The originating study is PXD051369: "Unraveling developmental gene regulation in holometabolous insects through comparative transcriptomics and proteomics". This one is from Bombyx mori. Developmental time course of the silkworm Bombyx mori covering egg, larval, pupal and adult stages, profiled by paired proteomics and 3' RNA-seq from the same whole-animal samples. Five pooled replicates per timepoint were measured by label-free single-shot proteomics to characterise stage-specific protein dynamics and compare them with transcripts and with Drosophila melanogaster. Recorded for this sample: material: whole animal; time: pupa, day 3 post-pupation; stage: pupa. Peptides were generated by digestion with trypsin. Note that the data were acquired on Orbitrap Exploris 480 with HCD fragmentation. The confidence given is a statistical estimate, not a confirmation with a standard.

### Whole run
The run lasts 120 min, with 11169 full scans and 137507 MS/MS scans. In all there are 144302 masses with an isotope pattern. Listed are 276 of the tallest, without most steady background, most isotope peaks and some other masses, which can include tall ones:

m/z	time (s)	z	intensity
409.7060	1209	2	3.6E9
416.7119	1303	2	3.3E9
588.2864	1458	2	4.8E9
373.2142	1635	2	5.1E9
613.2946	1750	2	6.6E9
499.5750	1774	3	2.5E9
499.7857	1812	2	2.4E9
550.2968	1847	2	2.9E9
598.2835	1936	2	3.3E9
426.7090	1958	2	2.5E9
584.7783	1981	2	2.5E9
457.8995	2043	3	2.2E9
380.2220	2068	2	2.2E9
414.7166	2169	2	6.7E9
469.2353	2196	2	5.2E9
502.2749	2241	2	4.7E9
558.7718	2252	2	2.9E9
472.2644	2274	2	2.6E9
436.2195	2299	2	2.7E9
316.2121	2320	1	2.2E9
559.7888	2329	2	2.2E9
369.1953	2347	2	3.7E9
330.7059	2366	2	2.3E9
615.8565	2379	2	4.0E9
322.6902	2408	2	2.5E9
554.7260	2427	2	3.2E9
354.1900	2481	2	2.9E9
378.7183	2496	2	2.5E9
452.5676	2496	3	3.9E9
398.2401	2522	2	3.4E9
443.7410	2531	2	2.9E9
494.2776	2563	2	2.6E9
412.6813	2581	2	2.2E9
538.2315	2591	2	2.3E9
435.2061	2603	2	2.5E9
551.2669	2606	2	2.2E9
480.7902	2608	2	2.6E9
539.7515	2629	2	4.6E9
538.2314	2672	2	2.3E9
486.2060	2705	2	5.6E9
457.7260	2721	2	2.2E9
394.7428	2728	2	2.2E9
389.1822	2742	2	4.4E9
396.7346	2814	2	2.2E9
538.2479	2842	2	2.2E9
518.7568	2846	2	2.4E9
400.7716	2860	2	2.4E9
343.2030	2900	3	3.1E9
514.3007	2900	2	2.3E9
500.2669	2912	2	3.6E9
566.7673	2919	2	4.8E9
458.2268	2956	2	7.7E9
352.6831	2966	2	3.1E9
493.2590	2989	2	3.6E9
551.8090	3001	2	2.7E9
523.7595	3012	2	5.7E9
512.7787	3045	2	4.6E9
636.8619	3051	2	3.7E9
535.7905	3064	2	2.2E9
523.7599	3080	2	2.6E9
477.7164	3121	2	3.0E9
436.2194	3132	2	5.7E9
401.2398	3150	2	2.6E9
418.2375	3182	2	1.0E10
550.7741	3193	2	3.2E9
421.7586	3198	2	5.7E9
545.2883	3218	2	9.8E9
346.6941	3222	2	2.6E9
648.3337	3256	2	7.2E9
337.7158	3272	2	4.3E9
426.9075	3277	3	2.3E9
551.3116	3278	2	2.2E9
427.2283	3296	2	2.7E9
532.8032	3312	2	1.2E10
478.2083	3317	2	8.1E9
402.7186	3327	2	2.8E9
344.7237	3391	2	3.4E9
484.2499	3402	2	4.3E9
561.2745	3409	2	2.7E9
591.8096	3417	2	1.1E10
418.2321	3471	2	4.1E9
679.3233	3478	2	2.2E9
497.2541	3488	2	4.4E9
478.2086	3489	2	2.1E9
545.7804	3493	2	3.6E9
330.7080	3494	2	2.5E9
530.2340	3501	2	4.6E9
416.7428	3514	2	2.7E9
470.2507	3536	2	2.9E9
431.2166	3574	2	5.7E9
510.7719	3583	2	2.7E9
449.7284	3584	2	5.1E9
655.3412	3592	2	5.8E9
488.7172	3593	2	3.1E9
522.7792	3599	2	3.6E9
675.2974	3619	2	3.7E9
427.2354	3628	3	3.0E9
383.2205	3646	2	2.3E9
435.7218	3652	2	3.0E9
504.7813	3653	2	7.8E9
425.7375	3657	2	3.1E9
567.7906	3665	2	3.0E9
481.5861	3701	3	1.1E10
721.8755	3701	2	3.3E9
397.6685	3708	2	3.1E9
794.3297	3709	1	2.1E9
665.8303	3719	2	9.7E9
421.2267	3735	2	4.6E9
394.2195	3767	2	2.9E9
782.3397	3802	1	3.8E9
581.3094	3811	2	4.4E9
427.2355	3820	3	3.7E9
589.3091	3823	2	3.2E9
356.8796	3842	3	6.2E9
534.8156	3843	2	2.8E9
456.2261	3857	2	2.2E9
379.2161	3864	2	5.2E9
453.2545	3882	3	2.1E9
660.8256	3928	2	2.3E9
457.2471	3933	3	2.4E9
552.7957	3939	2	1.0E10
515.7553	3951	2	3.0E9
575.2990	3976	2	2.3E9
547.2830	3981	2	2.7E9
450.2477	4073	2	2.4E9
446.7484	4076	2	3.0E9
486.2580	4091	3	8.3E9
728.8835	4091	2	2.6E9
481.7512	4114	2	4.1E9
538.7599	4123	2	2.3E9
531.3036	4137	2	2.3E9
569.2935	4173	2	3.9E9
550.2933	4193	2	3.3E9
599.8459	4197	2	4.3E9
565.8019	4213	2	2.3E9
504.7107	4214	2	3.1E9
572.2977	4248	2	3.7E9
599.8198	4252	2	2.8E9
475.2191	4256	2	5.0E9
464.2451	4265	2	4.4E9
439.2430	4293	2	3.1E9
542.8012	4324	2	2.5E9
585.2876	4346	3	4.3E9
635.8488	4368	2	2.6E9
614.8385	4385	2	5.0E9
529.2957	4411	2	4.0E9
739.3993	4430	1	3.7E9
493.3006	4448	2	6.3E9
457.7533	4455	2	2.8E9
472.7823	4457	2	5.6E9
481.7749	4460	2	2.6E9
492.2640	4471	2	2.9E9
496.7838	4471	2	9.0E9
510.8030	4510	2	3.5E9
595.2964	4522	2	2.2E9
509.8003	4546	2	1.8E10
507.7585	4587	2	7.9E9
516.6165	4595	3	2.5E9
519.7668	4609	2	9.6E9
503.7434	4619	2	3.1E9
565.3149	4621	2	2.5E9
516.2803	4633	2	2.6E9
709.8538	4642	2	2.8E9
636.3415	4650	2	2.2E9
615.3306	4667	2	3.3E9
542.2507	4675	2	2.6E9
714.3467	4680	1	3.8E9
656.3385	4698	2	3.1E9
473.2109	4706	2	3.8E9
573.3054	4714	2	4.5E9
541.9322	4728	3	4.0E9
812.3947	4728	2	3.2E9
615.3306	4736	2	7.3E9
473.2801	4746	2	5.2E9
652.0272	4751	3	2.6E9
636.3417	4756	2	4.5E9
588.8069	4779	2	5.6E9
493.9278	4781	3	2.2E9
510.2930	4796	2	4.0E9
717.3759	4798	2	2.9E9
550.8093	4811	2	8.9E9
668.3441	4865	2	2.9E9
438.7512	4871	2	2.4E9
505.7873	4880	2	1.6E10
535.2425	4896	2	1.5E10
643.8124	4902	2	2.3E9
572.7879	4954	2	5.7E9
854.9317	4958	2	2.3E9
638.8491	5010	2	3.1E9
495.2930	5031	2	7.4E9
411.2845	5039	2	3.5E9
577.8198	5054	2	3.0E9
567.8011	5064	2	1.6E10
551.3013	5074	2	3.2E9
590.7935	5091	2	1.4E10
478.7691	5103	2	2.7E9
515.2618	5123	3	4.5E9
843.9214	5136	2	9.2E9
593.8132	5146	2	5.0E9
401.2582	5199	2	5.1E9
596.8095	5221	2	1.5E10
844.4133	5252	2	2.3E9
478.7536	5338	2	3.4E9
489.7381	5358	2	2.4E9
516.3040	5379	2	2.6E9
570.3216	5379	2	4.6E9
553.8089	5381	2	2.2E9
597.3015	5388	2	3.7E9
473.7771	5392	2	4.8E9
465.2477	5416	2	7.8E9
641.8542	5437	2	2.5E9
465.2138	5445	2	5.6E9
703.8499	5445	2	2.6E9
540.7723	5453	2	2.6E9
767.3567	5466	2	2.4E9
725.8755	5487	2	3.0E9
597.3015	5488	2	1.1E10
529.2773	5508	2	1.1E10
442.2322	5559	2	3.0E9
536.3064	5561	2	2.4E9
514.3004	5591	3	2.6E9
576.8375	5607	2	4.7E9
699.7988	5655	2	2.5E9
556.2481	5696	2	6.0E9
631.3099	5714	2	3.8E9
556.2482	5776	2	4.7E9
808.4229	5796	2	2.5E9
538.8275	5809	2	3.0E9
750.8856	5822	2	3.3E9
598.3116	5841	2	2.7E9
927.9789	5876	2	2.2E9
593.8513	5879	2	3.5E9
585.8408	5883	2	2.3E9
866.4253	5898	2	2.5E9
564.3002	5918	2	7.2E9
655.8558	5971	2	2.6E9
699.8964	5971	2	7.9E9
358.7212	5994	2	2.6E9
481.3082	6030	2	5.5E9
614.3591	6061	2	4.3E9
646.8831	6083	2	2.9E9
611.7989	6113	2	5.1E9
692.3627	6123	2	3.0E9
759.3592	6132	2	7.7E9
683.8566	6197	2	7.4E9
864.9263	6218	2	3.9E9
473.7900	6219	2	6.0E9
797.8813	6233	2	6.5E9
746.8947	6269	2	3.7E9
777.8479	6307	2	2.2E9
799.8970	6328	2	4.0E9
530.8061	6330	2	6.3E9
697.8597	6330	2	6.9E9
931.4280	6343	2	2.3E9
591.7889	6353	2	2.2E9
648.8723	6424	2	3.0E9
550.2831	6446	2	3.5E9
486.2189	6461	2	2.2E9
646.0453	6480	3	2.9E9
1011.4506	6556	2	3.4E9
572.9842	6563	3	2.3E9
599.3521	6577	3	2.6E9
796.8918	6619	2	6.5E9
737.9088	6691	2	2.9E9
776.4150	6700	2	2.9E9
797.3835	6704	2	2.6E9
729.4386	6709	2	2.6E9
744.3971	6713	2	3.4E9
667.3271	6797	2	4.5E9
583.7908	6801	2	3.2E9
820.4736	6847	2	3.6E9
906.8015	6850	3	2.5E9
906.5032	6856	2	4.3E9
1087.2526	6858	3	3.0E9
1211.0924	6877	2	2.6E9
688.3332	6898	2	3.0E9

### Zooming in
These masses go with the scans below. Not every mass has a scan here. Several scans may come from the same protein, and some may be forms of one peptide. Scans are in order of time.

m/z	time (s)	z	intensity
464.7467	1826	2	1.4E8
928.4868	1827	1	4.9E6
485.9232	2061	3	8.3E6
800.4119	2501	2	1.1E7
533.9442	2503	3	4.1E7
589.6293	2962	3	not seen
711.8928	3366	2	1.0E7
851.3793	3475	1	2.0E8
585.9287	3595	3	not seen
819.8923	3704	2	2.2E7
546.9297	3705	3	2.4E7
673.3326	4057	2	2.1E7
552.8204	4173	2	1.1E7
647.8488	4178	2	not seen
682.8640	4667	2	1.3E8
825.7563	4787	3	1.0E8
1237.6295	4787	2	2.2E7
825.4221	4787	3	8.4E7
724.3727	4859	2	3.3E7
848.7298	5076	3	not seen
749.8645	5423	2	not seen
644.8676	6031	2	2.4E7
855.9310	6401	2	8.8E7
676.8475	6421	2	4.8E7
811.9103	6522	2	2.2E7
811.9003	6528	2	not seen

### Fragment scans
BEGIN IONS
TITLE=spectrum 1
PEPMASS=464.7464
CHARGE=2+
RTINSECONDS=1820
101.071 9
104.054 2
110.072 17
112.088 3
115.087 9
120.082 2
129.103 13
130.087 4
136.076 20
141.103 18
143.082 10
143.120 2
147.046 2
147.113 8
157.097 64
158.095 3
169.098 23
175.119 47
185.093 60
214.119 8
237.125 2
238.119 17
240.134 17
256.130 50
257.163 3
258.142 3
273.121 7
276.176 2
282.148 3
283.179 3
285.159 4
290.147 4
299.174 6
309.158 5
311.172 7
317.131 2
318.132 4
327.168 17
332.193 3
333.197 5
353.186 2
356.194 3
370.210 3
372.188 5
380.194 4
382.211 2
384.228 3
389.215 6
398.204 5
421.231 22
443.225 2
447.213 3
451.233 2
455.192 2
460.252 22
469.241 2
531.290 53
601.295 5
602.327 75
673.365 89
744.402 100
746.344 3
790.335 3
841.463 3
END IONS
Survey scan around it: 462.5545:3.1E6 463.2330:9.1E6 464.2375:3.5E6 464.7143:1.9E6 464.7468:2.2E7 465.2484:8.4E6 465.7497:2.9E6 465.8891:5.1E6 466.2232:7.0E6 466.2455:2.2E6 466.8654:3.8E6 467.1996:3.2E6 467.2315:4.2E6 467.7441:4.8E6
Fragment matches: [(175.119, "y1 +R"), (290.147, "y2 +D"), (389.215, "y3 +V"), (460.252, "y4 +A"), (531.290, "y5 +A"), (602.327, "y6 +A"), (673.365, "y7 +A"), (744.402, "y8 +A"), (841.463, "y9 +P"), (421.231, "y9++"), (185.093, "b2 +SP"), (256.130, "b3 +A"), (327.168, "b4 +A"), (398.204, "b5 +A"), (469.241, "b6 +A"), (158.095, "y1-NH3"), (273.121, "y2-NH3"), (372.188, "y3-NH3"), (443.225, "y4-NH3"), (238.119, "b3-H2O"), (309.158, "b4-H2O"), (380.194, "b5-H2O"), (451.233, "b6-H2O"), (157.097, "a2"), (299.174, "a4"), (370.210, "a5"), (115.087, "int(AA-CO)"), (141.103, "int(PA-CO)"), (143.082, "int(AA)"), (169.098, "int(PA)"), (214.119, "int(AAA)"), (240.134, "int(PAA)"), (285.159, "int(AAAA)"), (311.172, "int(PAAA)"), (382.211, "int(PAAAA)"), (112.088, "imm(R-NH3)")]
Possible sequences:
1. SPAAAAAVDR 0.99

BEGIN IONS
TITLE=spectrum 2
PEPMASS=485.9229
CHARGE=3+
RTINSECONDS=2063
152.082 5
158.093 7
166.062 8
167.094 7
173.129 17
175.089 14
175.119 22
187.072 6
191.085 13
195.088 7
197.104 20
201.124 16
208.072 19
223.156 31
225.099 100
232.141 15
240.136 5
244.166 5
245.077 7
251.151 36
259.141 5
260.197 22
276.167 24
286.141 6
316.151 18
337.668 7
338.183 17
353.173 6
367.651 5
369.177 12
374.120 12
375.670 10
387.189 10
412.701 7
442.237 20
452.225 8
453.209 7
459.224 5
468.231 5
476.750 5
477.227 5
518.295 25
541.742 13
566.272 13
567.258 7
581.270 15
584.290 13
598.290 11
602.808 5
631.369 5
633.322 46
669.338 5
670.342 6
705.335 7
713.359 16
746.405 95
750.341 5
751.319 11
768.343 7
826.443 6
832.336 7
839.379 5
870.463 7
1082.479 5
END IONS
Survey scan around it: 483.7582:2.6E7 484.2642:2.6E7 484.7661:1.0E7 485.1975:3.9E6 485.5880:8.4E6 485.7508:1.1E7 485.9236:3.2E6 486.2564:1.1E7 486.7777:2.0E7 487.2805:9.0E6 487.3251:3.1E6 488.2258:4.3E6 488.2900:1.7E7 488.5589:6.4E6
Fragment matches: [(260.197, "y2 +LK"), (631.369, "y5 +EEI"), (602.808, "y10++"), (251.151, "b2 +HL"), (338.183, "b3 +S"), (452.225, "b4 +N"), (581.270, "b5 +E"), (412.701, "b7++ +KD"), (477.227, "b8++ +E"), (1082.479, "b9 +E"), (541.742, "b9++"), (598.290, "b10++ +I"), (223.156, "a2"), (374.120, "int(DEE)"), (459.224, "int(SNEK)")]
Possible sequences:
1. HLSNEKDEEILK isolated at M+1 0.99

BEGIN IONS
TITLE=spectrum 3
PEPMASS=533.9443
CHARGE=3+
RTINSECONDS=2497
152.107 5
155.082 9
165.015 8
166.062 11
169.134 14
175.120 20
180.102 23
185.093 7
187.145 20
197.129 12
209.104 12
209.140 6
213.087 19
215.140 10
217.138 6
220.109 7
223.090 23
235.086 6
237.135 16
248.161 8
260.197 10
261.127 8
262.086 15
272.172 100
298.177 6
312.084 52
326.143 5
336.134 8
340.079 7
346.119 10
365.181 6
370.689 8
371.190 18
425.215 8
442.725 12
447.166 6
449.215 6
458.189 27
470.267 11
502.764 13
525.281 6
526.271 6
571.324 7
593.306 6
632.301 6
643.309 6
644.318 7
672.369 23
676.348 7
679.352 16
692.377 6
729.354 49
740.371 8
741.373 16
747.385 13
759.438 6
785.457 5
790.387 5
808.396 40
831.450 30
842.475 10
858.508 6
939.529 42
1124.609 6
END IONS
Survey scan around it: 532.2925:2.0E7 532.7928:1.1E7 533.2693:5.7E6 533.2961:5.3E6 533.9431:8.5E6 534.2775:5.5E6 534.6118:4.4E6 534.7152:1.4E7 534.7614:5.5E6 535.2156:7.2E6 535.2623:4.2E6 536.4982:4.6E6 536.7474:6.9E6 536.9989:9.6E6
Fragment matches: [(248.161, "y2 +TK"), (571.324, "y5 +SHV"), (672.369, "y6 +T"), (785.457, "y7 +I"), (842.475, "y8 +G"), (939.529, "y9 +P"), (470.267, "y9++"), (1124.609, "y11 +GQ"), (215.140, "b2 +LT"), (197.129, "b2-H2O"), (298.177, "b3-H2O"), (187.145, "a2")]
Possible sequences:
1. LTTC[Carbamidomethyl]GQPGITSHVTK 0.99

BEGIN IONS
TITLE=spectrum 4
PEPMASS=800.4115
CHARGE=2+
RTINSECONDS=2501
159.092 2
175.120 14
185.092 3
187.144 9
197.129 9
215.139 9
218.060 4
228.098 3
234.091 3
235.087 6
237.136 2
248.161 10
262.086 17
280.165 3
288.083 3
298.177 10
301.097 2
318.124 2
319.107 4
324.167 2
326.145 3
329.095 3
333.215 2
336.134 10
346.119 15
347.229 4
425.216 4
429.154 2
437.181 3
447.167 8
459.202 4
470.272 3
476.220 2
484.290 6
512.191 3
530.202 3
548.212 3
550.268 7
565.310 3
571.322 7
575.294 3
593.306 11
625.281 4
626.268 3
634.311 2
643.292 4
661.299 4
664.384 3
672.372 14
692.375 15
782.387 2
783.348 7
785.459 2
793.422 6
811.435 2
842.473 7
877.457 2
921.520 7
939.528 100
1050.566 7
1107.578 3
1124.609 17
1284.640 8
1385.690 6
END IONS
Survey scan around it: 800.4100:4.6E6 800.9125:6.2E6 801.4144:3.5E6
The same neutral mass as scan 3, at another charge and at about the same time. Recurring here: scan 3's y2, y5, y6, y7, y8, y9, y9++ and y11.
Fragment matches: [(248.161, "y2 +TK"), (347.229, "y3 +V"), (484.290, "y4 +H"), (571.322, "y5 +S"), (672.372, "y6 +T"), (785.459, "y7 +I"), (842.473, "y8 +G"), (939.528, "y9 +P"), (470.272, "y9++"), (1124.609, "y11 +GQ"), (1284.640, "y12 +C[Carbamidomethyl]"), (1385.690, "y13 +T"), (215.139, "b2 +LT"), (476.220, "b4 +TC[Carbamidomethyl]"), (661.299, "b6 +GQ"), (921.520, "y9-H2O"), (1050.566, "y10-NH3"), (1107.578, "y11-NH3"), (634.311, "y12-NH3++"), (197.129, "b2-H2O"), (298.177, "b3-H2O"), (643.292, "b6-H2O"), (187.144, "a2"), (218.060, "int(C[Carbamidomethyl]G)"), (234.091, "int(TC[Carbamidomethyl]-CO)"), (237.136, "int(HV)"), (262.086, "int(TC[Carbamidomethyl])"), (301.097, "int(TC[Carbamidomethyl]G-H2O)"), (319.107, "int(TC[Carbamidomethyl]G)"), (324.167, "int(SHV)"), (326.145, "int(TSH)"), (346.119, "int(C[Carbamidomethyl]GQ)"), (425.216, "int(TSHV)"), (447.167, "int(TC[Carbamidomethyl]GQ)"), (593.306, "int(PGITSH)")]
Possible sequences:
1. LTTC[Carbamidomethyl]GQPGITSHVTK 0.99

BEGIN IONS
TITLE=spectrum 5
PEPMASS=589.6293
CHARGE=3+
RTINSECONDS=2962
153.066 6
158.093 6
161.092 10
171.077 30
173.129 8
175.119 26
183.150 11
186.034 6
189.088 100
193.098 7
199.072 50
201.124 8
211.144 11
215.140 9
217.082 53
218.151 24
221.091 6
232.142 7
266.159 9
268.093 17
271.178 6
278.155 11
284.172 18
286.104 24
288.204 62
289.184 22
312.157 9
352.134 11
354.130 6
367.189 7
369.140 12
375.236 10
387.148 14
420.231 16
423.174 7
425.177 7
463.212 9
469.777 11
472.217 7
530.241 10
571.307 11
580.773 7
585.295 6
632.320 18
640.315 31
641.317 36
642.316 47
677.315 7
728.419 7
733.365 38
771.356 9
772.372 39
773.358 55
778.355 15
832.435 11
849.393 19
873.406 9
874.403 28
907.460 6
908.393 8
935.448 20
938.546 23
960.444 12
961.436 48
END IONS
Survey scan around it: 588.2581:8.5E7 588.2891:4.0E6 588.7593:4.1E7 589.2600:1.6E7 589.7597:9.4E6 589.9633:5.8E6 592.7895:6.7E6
Fragment matches: [(284.172, "y2 +HK"), (632.320, "y5 +GYQ"), (733.365, "y6 +T"), (367.189, "y6++"), (832.435, "y7 +V"), (571.307, "b5"), (772.372, "b8 +GSG"), (935.448, "b9 +Y"), (266.159, "y2-H2O"), (907.460, "a9")]
Possible sequences:
1. KDLVDGSGYVTGYQHK 0.90

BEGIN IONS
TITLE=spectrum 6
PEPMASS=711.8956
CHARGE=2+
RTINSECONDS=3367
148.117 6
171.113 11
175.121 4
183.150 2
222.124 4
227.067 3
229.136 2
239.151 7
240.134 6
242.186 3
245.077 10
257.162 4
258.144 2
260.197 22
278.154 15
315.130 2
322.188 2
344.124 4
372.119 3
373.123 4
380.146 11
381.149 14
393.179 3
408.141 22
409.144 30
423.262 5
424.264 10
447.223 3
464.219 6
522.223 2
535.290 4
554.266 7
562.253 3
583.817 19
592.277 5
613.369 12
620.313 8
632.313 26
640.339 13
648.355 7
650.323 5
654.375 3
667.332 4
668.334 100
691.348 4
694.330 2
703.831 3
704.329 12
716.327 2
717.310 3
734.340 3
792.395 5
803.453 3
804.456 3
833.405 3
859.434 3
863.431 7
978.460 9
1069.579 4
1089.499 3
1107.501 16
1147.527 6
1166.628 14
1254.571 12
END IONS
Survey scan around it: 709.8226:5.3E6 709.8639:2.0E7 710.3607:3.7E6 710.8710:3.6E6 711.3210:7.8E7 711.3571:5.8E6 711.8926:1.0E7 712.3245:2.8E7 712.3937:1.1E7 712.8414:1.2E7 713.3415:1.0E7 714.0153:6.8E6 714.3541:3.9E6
Fragment matches: [(613.369, "y6"), (859.434, "y8 +MD"), (1069.579, "y10 +PI"), (535.290, "y10++"), (1166.628, "y11 +P"), (583.817, "y11++"), (257.162, "b2 +KQ"), (258.144, "y2-NH3"), (239.151, "b2-H2O"), (240.134, "b2-NH3")]
Possible sequences:
1. KQPPIMDPAGLQK 0.90

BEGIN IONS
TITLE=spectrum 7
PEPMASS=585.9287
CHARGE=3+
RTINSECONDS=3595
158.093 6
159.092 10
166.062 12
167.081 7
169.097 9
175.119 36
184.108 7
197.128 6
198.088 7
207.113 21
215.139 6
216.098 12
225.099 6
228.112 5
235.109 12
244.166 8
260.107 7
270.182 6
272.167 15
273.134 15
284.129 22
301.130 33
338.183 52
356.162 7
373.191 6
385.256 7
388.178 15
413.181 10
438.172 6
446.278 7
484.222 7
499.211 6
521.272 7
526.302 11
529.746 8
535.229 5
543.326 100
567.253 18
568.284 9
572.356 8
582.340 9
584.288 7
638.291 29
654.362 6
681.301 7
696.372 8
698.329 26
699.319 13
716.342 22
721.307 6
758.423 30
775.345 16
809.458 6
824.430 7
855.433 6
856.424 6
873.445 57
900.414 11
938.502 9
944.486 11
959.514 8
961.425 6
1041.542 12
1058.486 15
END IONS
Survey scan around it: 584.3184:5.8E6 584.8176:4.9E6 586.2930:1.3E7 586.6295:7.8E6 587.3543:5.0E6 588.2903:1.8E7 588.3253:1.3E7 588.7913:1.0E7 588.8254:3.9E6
Fragment matches: [(175.119, "y1 +R"), (338.183, "y2 +Y"), (567.253, "y5 +GGD"), (284.129, "y5++"), (638.291, "y6 +A"), (775.345, "y7 +H"), (388.178, "y7++"), (961.425, "y8 +W"), (1058.486, "y9 +P"), (529.746, "y9++"), (301.130, "b2 +YH"), (535.229, "b4 +SF"), (158.093, "y1-NH3"), (273.134, "a2"), (159.092, "imm(W)")]
Possible sequences:
1. YHSFYPWHAGGDYR 0.99
Likely interfering peptide: QMLGATNPADSQPGTIR (3+, m/z 586.29): b2 260.107, b3 373.191, y5 543.326, b7 716.342, y8 873.445, y9 944.486

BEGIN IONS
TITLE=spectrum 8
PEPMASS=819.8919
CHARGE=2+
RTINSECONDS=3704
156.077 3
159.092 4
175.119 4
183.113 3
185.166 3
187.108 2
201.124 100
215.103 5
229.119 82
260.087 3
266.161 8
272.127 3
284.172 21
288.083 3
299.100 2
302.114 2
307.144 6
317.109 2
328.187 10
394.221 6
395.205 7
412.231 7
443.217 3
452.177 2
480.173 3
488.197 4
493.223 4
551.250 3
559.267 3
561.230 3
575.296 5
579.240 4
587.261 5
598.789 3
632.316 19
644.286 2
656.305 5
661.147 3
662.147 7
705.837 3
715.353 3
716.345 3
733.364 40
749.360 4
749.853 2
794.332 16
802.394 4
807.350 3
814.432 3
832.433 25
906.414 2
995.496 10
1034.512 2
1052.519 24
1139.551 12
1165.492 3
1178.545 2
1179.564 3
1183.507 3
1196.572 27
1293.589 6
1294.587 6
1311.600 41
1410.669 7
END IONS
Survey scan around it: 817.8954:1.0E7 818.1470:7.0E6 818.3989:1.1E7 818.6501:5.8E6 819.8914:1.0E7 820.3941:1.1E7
Relative to scan 5, this peptide measures about 128.10 Da lighter. Shared peaks include that scan's y2, y5, y6 and y7. Moved by the same mass: scan 5's b5 to 443.217 (b4 here), b8 to 644.286 (b7 here), b9 to 807.350 (b8 here).
Fragment matches: [(284.172, "y2 +HK"), (412.231, "y3 +Q"), (575.296, "y4 +Y"), (632.316, "y5 +G"), (733.364, "y6 +T"), (832.433, "y7 +V"), (995.496, "y8 +Y"), (1052.519, "y9 +G"), (1139.551, "y10 +S"), (1196.572, "y11 +G"), (598.789, "y11++"), (1311.600, "y12 +D"), (656.305, "y12++"), (1410.669, "y13 +V"), (705.837, "y13++"), (229.119, "b2 +DL"), (328.187, "b3 +V"), (443.217, "b4 +D"), (644.286, "b7 +GSG"), (807.350, "b8 +Y"), (906.414, "b9 +V"), (266.161, "y2-H2O"), (394.221, "y3-H2O"), (395.205, "y3-NH3"), (715.353, "y6-H2O"), (716.345, "y6-NH3"), (1034.512, "y9-H2O"), (1293.589, "y12-H2O"), (201.124, "a2"), (187.108, "int(VD-CO)"), (215.103, "int(VD)"), (260.087, "int(DGS)"), (272.127, "int(VDG)"), (317.109, "int(DGSG)"), (1294.587, "y12-H2O isotope")]
Possible sequences:
1. DLVDGSGYVTGYQHK 0.99

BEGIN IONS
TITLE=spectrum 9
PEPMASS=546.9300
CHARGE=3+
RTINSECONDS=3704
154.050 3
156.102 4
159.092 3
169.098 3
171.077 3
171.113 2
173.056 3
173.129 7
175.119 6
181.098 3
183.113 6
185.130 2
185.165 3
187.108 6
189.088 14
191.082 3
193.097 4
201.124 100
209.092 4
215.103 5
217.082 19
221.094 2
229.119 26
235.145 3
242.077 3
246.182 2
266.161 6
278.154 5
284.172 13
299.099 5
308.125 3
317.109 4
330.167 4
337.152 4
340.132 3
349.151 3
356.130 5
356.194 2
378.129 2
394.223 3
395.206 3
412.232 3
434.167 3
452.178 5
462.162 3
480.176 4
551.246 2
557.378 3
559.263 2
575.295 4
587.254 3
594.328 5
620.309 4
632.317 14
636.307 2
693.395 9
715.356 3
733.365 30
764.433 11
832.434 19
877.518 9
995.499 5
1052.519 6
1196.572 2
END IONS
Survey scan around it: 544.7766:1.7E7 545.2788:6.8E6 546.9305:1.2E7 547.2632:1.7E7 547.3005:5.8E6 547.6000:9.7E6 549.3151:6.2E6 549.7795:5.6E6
The same neutral mass as scan 8, at another charge and at about the same time. Recurring here: that scan's y3, y4, y5, y6, y7, y8, y9 and y11.
Fragment matches: [(284.172, "y2 +HK"), (412.232, "y3 +Q"), (575.295, "y4 +Y"), (632.317, "y5 +G"), (733.365, "y6 +T"), (832.434, "y7 +V"), (995.499, "y8 +Y"), (1052.519, "y9 +G"), (1196.572, "y11 +GS"), (229.119, "b2 +DL"), (266.161, "y2-H2O"), (394.223, "y3-H2O"), (395.206, "y3-NH3"), (715.356, "y6-H2O"), (201.124, "a2"), (173.056, "int(DG)"), (187.108, "int(VD-CO)"), (193.097, "int(GY-CO)"), (215.103, "int(VD)"), (221.094, "int(GY)"), (308.125, "int(SGY)"), (317.109, "int(DGSG)"), (349.151, "int(GYQ)")]
Possible sequences:
1. DLVDGSGYVTGYQHK 0.99

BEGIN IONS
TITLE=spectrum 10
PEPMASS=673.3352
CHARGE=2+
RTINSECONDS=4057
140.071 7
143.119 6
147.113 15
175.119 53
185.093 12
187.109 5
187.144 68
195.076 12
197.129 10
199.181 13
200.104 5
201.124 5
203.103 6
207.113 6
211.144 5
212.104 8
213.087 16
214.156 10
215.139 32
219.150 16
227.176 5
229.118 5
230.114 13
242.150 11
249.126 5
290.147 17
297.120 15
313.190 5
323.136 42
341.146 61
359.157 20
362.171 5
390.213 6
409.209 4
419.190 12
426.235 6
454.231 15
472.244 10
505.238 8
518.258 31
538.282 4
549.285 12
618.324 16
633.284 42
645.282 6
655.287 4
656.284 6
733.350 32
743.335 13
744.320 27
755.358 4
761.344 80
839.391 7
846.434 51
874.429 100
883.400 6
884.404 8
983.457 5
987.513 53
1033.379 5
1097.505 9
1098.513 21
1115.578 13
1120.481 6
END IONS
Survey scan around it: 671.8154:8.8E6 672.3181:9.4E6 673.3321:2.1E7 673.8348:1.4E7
Fragment matches: [(175.119, "y1 +R"), (290.147, "y2 +D"), (419.190, "y3 +E"), (518.258, "y4 +V"), (633.284, "y5 +D"), (761.344, "y6 +Q"), (874.429, "y7 +L"), (987.513, "y8 +L"), (1115.578, "y9 +Q"), (359.157, "b3 +ETQ"), (472.244, "b4 +L"), (743.335, "y6-H2O"), (744.320, "y6-NH3"), (549.285, "y9-H2O++"), (213.087, "b2-H2O"), (341.146, "b3-H2O"), (454.231, "b4-H2O"), (203.103, "a2"), (199.181, "int(LL-CO)"), (201.124, "int(VE-CO)"), (212.104, "int(TQ-H2O)"), (214.156, "int(QL-CO)"), (227.176, "int(LL)"), (229.118, "int(VE)"), (230.114, "int(TQ)"), (242.150, "int(QL)")]
Possible sequences:
1. ETQLLQDVEDR 0.99

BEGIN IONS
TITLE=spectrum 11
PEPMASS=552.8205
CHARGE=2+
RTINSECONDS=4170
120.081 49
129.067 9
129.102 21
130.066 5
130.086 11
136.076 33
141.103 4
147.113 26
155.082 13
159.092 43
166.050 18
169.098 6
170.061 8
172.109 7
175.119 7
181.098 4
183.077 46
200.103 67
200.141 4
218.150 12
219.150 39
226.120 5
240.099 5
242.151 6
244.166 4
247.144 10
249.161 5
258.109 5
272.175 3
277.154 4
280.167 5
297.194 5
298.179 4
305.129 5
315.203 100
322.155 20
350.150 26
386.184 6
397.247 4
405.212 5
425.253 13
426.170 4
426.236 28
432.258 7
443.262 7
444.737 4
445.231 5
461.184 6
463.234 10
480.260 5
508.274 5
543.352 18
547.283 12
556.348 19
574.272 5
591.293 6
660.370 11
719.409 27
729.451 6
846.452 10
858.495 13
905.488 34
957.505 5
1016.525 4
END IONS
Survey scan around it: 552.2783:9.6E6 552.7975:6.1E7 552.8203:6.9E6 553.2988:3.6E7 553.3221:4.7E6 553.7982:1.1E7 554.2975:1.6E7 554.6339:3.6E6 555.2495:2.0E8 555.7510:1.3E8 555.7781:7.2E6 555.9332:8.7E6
Fragment matches: [(147.113, "y1 +K"), (543.352, "y5"), (729.451, "y7 +SV"), (858.495, "y8 +E"), (247.144, "b2 +FV"), (129.102, "y1-H2O"), (130.086, "y1-NH3"), (219.150, "a2"), (120.081, "imm(F)")]
Possible sequences:
1. FVESVPTVVK 0.90
Likely interfering peptide: AQWYLQPAK (2+, m/z 552.80): b2 200.103, y2 218.150, y3 315.203, b3 386.184, y4 443.262, y5 556.348, y6 719.409, y7 905.488

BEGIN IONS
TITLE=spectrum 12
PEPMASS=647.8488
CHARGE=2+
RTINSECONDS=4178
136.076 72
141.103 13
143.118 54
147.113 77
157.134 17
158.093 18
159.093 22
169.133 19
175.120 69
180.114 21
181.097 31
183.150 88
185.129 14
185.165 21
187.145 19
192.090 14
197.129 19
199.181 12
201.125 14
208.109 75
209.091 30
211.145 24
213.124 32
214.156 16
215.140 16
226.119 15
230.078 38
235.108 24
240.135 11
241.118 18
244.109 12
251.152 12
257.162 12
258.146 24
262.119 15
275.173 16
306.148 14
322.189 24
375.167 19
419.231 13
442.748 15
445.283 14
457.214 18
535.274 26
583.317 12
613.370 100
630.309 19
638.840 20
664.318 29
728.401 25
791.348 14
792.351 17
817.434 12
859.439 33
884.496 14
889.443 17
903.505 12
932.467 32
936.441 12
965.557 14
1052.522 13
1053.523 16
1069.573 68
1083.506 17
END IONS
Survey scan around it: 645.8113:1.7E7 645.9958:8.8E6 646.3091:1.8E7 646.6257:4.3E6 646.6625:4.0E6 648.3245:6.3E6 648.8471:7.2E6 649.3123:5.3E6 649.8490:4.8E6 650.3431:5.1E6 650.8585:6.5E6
Against scan 6, the neutral mass is about 128.09 Da lighter. Recurring here: that scan's y6, y8 and y10.
Fragment matches: [(147.113, "y1 +K"), (275.173, "y2 +Q"), (445.283, "y4 +GL"), (613.370, "y6 +PA"), (728.401, "y7 +D"), (859.439, "y8 +M"), (1069.573, "y10 +PI"), (226.119, "b2 +QP"), (257.162, "y2-H2O"), (258.146, "y2-NH3"), (208.109, "b2-H2O"), (209.091, "b2-NH3"), (306.148, "b3-NH3"), (419.231, "b4-NH3"), (664.318, "b6-H2O"), (638.840, "precursor-H2O++"), (457.214, "int(PIMD)")]
Possible sequences:
1. QPPIMDPAGLQK 0.95

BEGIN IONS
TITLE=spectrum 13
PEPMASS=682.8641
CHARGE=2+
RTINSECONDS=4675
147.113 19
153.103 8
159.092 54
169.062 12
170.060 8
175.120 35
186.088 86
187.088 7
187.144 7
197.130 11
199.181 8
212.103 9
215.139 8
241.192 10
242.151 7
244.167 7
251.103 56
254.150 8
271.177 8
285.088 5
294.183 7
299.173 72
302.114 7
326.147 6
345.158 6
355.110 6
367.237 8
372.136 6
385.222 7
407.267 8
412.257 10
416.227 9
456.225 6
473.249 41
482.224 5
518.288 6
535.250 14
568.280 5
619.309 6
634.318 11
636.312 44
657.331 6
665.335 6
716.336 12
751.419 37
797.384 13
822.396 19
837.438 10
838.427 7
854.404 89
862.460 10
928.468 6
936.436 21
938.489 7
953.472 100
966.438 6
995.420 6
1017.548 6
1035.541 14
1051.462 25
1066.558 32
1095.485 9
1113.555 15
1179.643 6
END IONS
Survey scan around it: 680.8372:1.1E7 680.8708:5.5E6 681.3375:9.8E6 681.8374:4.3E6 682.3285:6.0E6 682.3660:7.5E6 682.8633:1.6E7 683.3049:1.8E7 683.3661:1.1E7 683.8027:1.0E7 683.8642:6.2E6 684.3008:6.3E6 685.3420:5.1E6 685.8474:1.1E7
Fragment matches: [(175.120, "y1 +R"), (535.250, "y5"), (634.318, "y6 +V"), (797.384, "y7 +Y"), (854.404, "y8 +G"), (953.472, "y9 +V"), (1066.558, "y10 +I"), (1179.643, "y11 +L"), (186.088, "b2 +AN"), (299.173, "b3 +L"), (412.257, "b4 +I"), (169.062, "b2-NH3"), (271.177, "a3")]
Possible sequences:
1. ANLIVGYVSTGDR 0.99

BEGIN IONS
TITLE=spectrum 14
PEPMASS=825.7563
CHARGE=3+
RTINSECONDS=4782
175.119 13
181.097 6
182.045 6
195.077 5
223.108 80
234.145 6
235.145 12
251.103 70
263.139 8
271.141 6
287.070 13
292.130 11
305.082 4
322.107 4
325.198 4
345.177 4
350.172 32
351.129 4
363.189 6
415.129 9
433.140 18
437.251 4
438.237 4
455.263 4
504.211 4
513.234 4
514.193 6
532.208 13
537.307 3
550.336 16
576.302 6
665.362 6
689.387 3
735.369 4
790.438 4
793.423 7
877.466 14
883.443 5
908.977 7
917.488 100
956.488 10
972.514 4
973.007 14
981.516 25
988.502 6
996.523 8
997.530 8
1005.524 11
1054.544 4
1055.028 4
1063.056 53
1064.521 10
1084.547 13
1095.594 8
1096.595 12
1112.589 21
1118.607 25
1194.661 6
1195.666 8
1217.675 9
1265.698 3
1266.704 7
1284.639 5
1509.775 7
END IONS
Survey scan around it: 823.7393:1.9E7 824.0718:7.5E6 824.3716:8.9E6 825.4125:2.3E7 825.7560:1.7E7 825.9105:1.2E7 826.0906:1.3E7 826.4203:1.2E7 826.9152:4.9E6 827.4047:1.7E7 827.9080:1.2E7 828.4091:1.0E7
Fragment matches: [(175.119, "y1 +R"), (437.251, "y3 +VY"), (550.336, "y4 +I"), (665.362, "y5 +D"), (793.423, "y6 +Q"), (956.488, "y7 +Y"), (1084.547, "y8 +Q"), (1509.775, "y12"), (917.488, "y15++ +PAR"), (981.516, "y16++ +Q"), (1063.056, "y17++ +Y"), (1112.589, "y18++ +V"), (251.103, "b2 +SY"), (350.172, "b3 +V"), (513.234, "b4 +Y"), (908.977, "y15-NH3++"), (972.514, "y16-H2O++"), (973.007, "y16-NH3++"), (1054.544, "y17-NH3++"), (223.108, "a2"), (235.145, "int(YV-CO)"), (263.139, "int(YV)"), (292.130, "int(YQ)"), (325.198, "int(PAR)")]
Possible sequences:
1. SYVYQPARPNTIQYQDIVYR isolated at M+1 0.99

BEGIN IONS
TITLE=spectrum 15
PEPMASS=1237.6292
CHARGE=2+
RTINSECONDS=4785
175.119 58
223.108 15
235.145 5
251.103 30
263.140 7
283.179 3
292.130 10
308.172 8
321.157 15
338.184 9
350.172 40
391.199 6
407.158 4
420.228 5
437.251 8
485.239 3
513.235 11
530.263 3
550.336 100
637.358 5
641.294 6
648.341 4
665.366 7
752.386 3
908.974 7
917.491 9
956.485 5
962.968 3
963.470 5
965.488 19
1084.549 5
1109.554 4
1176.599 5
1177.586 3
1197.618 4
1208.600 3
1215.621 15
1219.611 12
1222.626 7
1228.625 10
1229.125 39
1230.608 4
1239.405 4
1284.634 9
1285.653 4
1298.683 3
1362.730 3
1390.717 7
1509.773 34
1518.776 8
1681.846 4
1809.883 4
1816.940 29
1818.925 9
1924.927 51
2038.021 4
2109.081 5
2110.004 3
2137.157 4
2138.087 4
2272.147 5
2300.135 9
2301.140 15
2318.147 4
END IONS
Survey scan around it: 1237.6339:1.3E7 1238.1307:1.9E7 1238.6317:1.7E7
Fragment matches: [(175.119, "y1 +R"), (338.184, "y2 +Y"), (437.251, "y3 +V"), (550.336, "y4 +I"), (665.366, "y5 +D"), (956.485, "y7 +YQ"), (1084.549, "y8 +Q"), (1197.618, "y9 +I"), (1298.683, "y10 +T"), (1509.773, "y12 +PN"), (917.491, "y15++ +PAR"), (251.103, "b2 +SY"), (350.172, "b3 +V"), (513.235, "b4 +Y"), (641.294, "b5 +Q"), (965.488, "b8 +PAR"), (1176.599, "b10 +PN"), (1390.717, "b12 +TI"), (1518.776, "b13 +Q"), (1681.846, "b14 +Y"), (1809.883, "b15 +Q"), (1924.927, "b16 +D"), (962.968, "b16++"), (2038.021, "b17 +I"), (2300.135, "b19 +VY"), (321.157, "y2-NH3"), (420.228, "y3-NH3"), (648.341, "y5-NH3"), (1816.940, "y15-NH3"), (908.974, "y15-NH3++"), (223.108, "a2"), (485.239, "a4"), (1362.730, "a12"), (2272.147, "a19"), (1228.625, "precursor-H2O++"), (1229.125, "precursor-NH3++"), (235.145, "int(YV-CO)"), (263.140, "int(YV)"), (292.130, "int(YQ)"), (391.199, "int(VYQ)"), (407.158, "int(YQD)"), (963.470, "b16++ isotope"), (2301.140, "b19 isotope")]
Possible sequences:
1. SYVYQPARPNTIQYQDIVYR 0.99

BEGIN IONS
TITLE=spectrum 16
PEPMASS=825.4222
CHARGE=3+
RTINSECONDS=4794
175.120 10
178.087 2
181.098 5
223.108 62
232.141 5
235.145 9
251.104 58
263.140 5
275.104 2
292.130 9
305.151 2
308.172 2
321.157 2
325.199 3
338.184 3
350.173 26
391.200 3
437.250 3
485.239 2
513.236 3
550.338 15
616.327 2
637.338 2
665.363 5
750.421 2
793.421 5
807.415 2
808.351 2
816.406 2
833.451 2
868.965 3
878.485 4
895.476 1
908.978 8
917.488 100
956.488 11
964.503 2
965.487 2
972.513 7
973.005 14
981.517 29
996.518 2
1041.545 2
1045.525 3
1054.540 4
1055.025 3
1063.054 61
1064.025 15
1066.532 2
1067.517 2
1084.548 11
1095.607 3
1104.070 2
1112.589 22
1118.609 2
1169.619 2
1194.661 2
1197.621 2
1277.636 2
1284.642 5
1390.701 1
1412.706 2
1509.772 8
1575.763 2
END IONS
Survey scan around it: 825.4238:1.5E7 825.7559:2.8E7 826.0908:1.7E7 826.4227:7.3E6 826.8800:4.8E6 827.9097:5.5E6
The same neutral mass as scan 15, in a different charge state and at about the same time. Shared peaks include that scan's y3, y4, y5, y7, y8, y9, y12 and y15++.
Fragment matches: [(175.120, "y1 +R"), (338.184, "y2 +Y"), (437.250, "y3 +V"), (550.338, "y4 +I"), (665.363, "y5 +D"), (793.421, "y6 +Q"), (956.488, "y7 +Y"), (1084.548, "y8 +Q"), (1197.621, "y9 +I"), (1412.706, "y11 +NT"), (1509.772, "y12 +P"), (833.451, "y13++ +R"), (868.965, "y14++ +A"), (917.488, "y15++ +P"), (981.517, "y16++ +Q"), (1063.054, "y17++ +Y"), (1112.589, "y18++ +V"), (251.104, "b2 +SY"), (350.173, "b3 +V"), (513.236, "b4 +Y"), (965.487, "b8"), (1277.636, "b11 +PNT"), (1390.701, "b12 +I"), (321.157, "y2-NH3"), (1066.532, "y8-H2O"), (1067.517, "y8-NH3"), (908.978, "y15-NH3++"), (972.513, "y16-H2O++"), (973.005, "y16-NH3++"), (1054.540, "y17-NH3++"), (1104.070, "y18-NH3++"), (1045.525, "b9-NH3"), (223.108, "a2"), (485.239, "a4"), (235.145, "int(YV-CO)"), (263.140, "int(YV)"), (292.130, "int(YQ)"), (325.199, "int(PAR)"), (391.200, "int(VYQ)")]
Possible sequences:
1. SYVYQPARPNTIQYQDIVYR 0.99

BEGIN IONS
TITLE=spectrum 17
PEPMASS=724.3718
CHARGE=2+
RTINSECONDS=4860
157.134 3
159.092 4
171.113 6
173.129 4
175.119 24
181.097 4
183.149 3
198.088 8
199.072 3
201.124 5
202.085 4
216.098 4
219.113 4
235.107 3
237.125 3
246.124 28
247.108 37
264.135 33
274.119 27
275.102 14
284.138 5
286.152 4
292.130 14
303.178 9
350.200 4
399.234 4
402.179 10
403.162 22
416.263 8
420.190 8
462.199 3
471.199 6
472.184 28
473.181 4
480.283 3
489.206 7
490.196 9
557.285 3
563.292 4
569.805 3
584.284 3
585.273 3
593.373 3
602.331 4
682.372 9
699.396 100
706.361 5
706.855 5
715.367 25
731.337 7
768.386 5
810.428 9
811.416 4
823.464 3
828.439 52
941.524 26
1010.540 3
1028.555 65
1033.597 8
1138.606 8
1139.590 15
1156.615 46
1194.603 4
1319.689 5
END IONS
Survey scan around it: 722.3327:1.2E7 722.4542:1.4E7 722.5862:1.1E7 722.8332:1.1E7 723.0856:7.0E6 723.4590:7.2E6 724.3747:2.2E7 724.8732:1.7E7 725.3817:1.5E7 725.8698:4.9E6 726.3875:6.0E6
Fragment matches: [(175.119, "y1 +R"), (303.178, "y2 +Q"), (416.263, "y3 +L"), (699.396, "y5 +PW"), (350.200, "y5++"), (828.439, "y6 +E"), (941.524, "y7 +I"), (1028.555, "y8 +S"), (1156.615, "y9 +Q"), (1319.689, "y10 +Y"), (292.130, "b2 +QY"), (420.190, "b3 +Q"), (286.152, "y2-NH3"), (399.234, "y3-NH3"), (682.372, "y5-NH3"), (810.428, "y6-H2O"), (811.416, "y6-NH3"), (1010.540, "y8-H2O"), (1138.606, "y9-H2O"), (1139.590, "y9-NH3"), (569.805, "y9-H2O++"), (274.119, "b2-H2O"), (275.102, "b2-NH3"), (402.179, "b3-H2O"), (403.162, "b3-NH3"), (489.206, "b4-H2O"), (490.196, "b4-NH3"), (731.337, "b6-H2O"), (264.135, "a2"), (715.367, "precursor-H2O++"), (173.129, "int(SI-CO)"), (198.088, "int(QS-H2O)"), (201.124, "int(SI)"), (216.098, "int(QS)"), (284.138, "int(PW)"), (159.092, "imm(W)")]
Possible sequences:
1. QYQSIEPWLQR 0.99

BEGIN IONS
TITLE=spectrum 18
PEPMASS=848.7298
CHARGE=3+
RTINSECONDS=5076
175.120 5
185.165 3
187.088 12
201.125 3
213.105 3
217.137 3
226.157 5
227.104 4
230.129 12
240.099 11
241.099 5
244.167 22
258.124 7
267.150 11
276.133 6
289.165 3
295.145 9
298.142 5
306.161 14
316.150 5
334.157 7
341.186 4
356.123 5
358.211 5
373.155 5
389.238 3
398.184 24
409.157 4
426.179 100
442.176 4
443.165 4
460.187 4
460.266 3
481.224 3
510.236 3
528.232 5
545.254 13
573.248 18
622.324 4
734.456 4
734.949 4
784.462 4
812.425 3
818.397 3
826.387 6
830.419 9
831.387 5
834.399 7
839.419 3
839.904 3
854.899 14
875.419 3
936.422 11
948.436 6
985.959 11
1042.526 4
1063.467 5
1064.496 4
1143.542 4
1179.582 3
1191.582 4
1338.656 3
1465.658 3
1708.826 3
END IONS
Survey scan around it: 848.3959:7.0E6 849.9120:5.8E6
Fragment matches: [(244.167, "y2 +PK"), (358.211, "y3 +N"), (622.324, "y5 +TY"), (834.399, "y7 +PD"), (948.436, "y8 +N"), (1063.467, "y9 +D"), (1191.582, "y10 +K"), (1338.656, "y11 +F"), (826.387, "y14++ +PES"), (854.899, "y15++ +G"), (936.422, "y16++ +Y"), (985.959, "y17++ +V"), (1143.542, "y20++ +DSI"), (258.124, "b2 +WA"), (373.155, "b3 +D"), (460.187, "b4 +S"), (226.157, "y2-H2O"), (341.186, "y3-NH3"), (442.176, "b4-H2O"), (230.129, "a2"), (298.142, "int(DSI-H2O)"), (316.150, "int(DSI)")]
Possible sequences:
1. WADSIVYGPESFKDNPDTYNPK isolated at M+1 0.99

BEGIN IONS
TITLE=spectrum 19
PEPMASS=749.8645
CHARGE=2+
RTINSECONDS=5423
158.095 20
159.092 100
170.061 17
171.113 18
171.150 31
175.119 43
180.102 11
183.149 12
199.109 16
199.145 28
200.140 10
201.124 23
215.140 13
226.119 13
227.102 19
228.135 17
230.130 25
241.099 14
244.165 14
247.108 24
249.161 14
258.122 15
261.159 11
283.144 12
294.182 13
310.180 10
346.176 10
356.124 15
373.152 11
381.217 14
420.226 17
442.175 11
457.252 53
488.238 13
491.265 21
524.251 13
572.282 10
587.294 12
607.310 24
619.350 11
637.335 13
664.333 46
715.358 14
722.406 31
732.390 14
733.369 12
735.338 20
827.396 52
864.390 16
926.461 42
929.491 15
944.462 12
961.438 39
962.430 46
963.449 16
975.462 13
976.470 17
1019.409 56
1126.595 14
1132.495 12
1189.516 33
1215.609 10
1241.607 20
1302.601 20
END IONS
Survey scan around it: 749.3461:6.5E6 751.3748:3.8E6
Fragment matches: [(294.182, "y2 +FK"), (381.217, "y3 +S"), (607.310, "y5 +PE"), (664.333, "y6 +G"), (827.396, "y7 +Y"), (926.461, "y8 +V"), (1241.607, "y11 +DSI"), (258.122, "b2 +WA"), (373.152, "b3 +D"), (442.175, "b4-H2O"), (230.130, "a2"), (159.092, "imm(W)")]
Possible sequences:
1. WADSIVYGPESFK 0.99
Likely interfering peptide: IM[Oxidation]YSHLVDYFPEYDGPQR (3+, m/z 749.35): y1 175.119, y4 457.252, y5 572.282, y7 864.390, y8 961.438, b8 975.462

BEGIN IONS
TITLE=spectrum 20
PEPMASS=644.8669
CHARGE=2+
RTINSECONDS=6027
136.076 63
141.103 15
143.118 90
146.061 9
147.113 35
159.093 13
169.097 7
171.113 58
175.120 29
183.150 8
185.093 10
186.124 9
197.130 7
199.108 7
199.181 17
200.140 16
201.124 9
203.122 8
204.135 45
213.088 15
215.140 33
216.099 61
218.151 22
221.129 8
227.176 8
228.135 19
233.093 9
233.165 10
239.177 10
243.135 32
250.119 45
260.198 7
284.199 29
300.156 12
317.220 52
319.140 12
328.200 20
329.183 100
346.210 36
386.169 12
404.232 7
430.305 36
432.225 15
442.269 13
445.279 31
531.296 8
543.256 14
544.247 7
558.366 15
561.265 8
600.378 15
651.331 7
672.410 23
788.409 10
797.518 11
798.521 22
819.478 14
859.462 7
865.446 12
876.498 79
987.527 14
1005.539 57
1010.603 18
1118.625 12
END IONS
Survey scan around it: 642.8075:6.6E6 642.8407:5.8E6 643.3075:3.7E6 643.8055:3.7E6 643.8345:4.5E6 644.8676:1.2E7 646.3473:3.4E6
Fragment matches: [(147.113, "y1 +K"), (218.151, "y2 +A"), (346.210, "y3 +Q"), (445.279, "y4 +V"), (558.366, "y5 +L"), (672.410, "y6 +N"), (819.478, "y7 +F"), (876.498, "y8 +G"), (1005.539, "y9 +E"), (1118.625, "y10 +L"), (171.113, "b2 +GL"), (284.199, "b3 +L"), (200.140, "y2-H2O"), (201.124, "y2-NH3"), (328.200, "y3-H2O"), (329.183, "y3-NH3"), (987.527, "y9-H2O"), (143.118, "a2"), (199.181, "int(LL-CO)"), (215.140, "int(LE-CO)"), (227.176, "int(LL)"), (228.135, "int(NL)"), (243.135, "int(LE)"), (300.156, "int(LEG)"), (319.140, "int(GFN)"), (432.225, "int(GFNL)")]
Possible sequences:
1. GLLEGFNLVQAK 0.99

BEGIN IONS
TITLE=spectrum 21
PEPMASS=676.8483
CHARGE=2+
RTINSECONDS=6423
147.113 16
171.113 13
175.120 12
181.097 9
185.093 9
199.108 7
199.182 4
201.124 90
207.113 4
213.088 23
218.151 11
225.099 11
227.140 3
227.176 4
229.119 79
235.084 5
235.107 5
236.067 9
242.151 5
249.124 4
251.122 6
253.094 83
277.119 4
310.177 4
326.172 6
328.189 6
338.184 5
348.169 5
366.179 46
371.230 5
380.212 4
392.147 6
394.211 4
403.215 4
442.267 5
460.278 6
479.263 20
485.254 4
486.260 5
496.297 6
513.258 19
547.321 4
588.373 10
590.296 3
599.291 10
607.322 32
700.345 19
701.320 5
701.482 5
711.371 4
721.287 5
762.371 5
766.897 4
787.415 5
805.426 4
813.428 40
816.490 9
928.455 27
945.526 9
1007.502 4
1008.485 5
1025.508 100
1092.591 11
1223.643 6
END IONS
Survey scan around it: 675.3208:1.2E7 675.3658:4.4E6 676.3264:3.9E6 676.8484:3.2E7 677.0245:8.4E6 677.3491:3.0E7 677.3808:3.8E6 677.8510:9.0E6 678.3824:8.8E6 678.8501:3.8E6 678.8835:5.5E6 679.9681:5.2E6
Fragment matches: [(175.120, "y1 +R"), (338.184, "y2 +Y"), (485.254, "y3 +F"), (599.291, "y4 +N"), (700.345, "y5 +T"), (813.428, "y6 +L"), (928.455, "y7 +D"), (1025.508, "y8 +P"), (513.258, "y8++"), (229.119, "b2 +DL"), (328.189, "b3 +V"), (1007.502, "y8-H2O"), (1008.485, "y8-NH3"), (310.177, "b3-H2O"), (201.124, "a2"), (185.093, "int(PD-CO)"), (213.088, "int(PD)"), (326.172, "int(PDL)")]
Possible sequences:
1. DLVPDLTNFYR 0.99

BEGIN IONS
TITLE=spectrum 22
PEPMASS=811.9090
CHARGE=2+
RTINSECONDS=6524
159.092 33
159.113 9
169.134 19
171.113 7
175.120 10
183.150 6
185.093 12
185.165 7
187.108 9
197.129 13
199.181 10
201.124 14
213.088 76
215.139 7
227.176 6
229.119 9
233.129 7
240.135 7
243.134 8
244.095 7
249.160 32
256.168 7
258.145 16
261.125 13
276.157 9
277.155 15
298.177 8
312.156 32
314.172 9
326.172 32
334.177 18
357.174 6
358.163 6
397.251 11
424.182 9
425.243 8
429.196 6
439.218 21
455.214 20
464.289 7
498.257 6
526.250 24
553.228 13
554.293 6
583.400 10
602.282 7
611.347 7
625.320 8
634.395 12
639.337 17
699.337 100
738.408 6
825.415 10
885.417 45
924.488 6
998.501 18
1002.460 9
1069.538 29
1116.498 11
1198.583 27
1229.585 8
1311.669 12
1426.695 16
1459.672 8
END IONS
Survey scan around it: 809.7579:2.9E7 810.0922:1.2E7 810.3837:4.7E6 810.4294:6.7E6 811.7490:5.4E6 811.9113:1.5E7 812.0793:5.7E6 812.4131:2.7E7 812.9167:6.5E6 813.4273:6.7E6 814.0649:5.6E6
Fragment matches: [(276.157, "y2 +EK"), (439.218, "y3 +Y"), (602.282, "y4 +Y"), (699.337, "y5 +P"), (885.417, "y6 +W"), (998.501, "y7 +L"), (1069.538, "y8 +A"), (1198.583, "y9 +E"), (1311.669, "y10 +I"), (1426.695, "y11 +D"), (197.129, "b2 +VP"), (312.156, "b3 +D"), (425.243, "b4 +I"), (625.320, "b6 +EA"), (738.408, "b7 +L"), (924.488, "b8 +W"), (258.145, "y2-H2O"), (169.134, "a2"), (185.093, "int(PD-CO)"), (201.124, "int(DI-CO)"), (213.088, "int(PD)"), (215.139, "int(IE-CO)"), (229.119, "int(DI)"), (233.129, "int(PY-CO)"), (243.134, "int(IE)"), (261.125, "int(PY)"), (314.172, "int(IEA)"), (326.172, "int(PDI)"), (358.163, "int(DIE)"), (429.196, "int(DIEA)"), (455.214, "int(PDIE)"), (526.250, "int(PDIEA)"), (553.228, "int(PYYE)"), (639.337, "int(PDIEAL)"), (159.092, "imm(W)")]
Possible sequences:
1. VPDIEALWPYYEK 0.99

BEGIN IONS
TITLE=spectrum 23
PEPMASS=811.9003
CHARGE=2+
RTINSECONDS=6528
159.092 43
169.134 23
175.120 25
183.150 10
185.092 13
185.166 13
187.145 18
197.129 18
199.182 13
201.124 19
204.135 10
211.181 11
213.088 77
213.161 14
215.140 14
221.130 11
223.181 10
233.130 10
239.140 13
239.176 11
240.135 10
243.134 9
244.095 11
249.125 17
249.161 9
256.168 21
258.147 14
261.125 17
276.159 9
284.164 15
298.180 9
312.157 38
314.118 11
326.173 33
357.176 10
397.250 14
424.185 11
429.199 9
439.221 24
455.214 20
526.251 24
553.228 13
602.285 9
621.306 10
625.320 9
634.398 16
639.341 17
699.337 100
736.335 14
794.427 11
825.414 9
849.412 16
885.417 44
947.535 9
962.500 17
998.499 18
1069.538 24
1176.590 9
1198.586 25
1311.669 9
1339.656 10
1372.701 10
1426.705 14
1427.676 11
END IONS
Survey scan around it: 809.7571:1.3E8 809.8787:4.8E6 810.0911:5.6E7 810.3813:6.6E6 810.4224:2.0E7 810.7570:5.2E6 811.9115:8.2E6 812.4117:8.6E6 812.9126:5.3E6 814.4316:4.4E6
Same precursor as scan 22 and at about the same time. Recurring here: that scan's y4, y5, y6, y7, y8, y9, y10 and y11.
Fragment matches: [(276.159, "y2 +EK"), (439.221, "y3 +Y"), (602.285, "y4 +Y"), (699.337, "y5 +P"), (885.417, "y6 +W"), (998.499, "y7 +L"), (1069.538, "y8 +A"), (1198.586, "y9 +E"), (1311.669, "y10 +I"), (1426.705, "y11 +D"), (197.129, "b2 +VP"), (312.157, "b3 +D"), (625.320, "b6 +IEA"), (258.147, "y2-H2O"), (169.134, "a2"), (284.164, "a3"), (326.173, "int(PDI)"), (424.185, "int(PYY)"), (429.199, "int(DIEA)"), (455.214, "int(PDIE)"), (526.251, "int(PDIEA)"), (553.228, "int(PYYE)"), (639.341, "int(PDIEAL)"), (159.092, "imm(W)")]
Possible sequences:
1. VPDIEALWPYYEK 0.90

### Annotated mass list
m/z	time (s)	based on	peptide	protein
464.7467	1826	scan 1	SPAAAAAVDR	Tubulin polymerization-promoting protein homolog (A0A8R1WNF3)
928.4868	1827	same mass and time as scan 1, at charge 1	SPAAAAAVDR	Tubulin polymerization-promoting protein homolog (A0A8R1WNF3)
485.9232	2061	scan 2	HLSNEKDEEILK isolated at M+1	Inositol oxygenase (Q1HPR7)
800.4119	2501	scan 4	LTTC[Carbamidomethyl]GQPGITSHVTK	Tubulin polymerization-promoting protein homolog (A0A8R1WNF3)
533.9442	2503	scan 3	LTTC[Carbamidomethyl]GQPGITSHVTK	Tubulin polymerization-promoting protein homolog (A0A8R1WNF3)
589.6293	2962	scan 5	KDLVDGSGYVTGYQHK	Tubulin polymerization-promoting protein homolog (A0A8R1WNF3)
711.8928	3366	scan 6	KQPPIMDPAGLQK	Succinate dehydrogenase [ubiquinone] iron-sulfur subunit, mitochondrial (A0A8R1WPG9)
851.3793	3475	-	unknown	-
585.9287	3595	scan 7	YHSFYPWHAGGDYR	Inositol oxygenase (Q1HPR7)
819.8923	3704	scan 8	DLVDGSGYVTGYQHK	Tubulin polymerization-promoting protein homolog (A0A8R1WNF3)
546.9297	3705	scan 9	DLVDGSGYVTGYQHK	Tubulin polymerization-promoting protein homolog (A0A8R1WNF3)
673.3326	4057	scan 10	ETQLLQDVEDR	Succinate dehydrogenase [ubiquinone] iron-sulfur subunit, mitochondrial (A0A8R1WPG9)
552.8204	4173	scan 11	FVESVPTVVK	60S ribosomal protein L7/l12 (Q1HPZ7)
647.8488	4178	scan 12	QPPIMDPAGLQK	Succinate dehydrogenase [ubiquinone] iron-sulfur subunit, mitochondrial (A0A8R1WPG9)
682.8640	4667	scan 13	ANLIVGYVSTGDR	Salivary secreted peptide (A0A8R2M418)
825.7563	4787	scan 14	SYVYQPARPNTIQYQDIVYR isolated at M+1	Salivary secreted peptide (A0A8R2M418)
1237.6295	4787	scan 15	SYVYQPARPNTIQYQDIVYR	Salivary secreted peptide (A0A8R2M418)
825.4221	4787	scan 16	SYVYQPARPNTIQYQDIVYR	Salivary secreted peptide (A0A8R2M418)
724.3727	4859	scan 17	QYQSIEPWLQR	Succinate dehydrogenase [ubiquinone] iron-sulfur subunit, mitochondrial (A0A8R1WPG9)
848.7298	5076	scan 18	WADSIVYGPESFKDNPDTYNPK isolated at M+1	Inositol oxygenase (Q1HPR7)
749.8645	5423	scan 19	WADSIVYGPESFK	Inositol oxygenase (Q1HPR7)
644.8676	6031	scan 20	GLLEGFNLVQAK	60S ribosomal protein L7/l12 (Q1HPZ7)
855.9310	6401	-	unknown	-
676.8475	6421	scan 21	DLVPDLTNFYR	Succinate dehydrogenase [ubiquinone] iron-sulfur subunit, mitochondrial (A0A8R1WPG9)
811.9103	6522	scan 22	VPDIEALWPYYEK	Inositol oxygenase (Q1HPR7)
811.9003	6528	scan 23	VPDIEALWPYYEK	Inositol oxygenase (Q1HPR7)

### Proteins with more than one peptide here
- Scans 1, 3, 4, 5, 8 and 9: 4 peptides of Tubulin polymerization-promoting protein homolog (101741645, A0A8R1WNF3). These scans cover residues 131-155 and 183-198 of its 205 residues.
- Scans 2, 7, 18, 19, 22 and 23: 5 peptides of Inositol oxygenase (100101177, Q1HPR7). These scans cover residues 158-179, 227-252 and 269-281 of its 293 residues.
- Scans 6, 10, 12, 17 and 21: 5 peptides of Succinate dehydrogenase [ubiquinone] iron-sulfur subunit, mitochondrial (101746165, A0A8R1WPG9). These scans cover residues 126-147, 156-166 and 265-277 of its 282 residues.
- Scans 11 and 20: 2 peptides of 60S ribosomal protein L7/l12 (733111, Q1HPZ7). These scans cover residues 132-143 and 145-154 of its 179 residues.
- Scans 13, 14, 15 and 16: 2 peptides of Salivary secreted peptide (101738476, A0A8R2M418). These scans cover residues 26-38 and 43-62 of its 118 residues.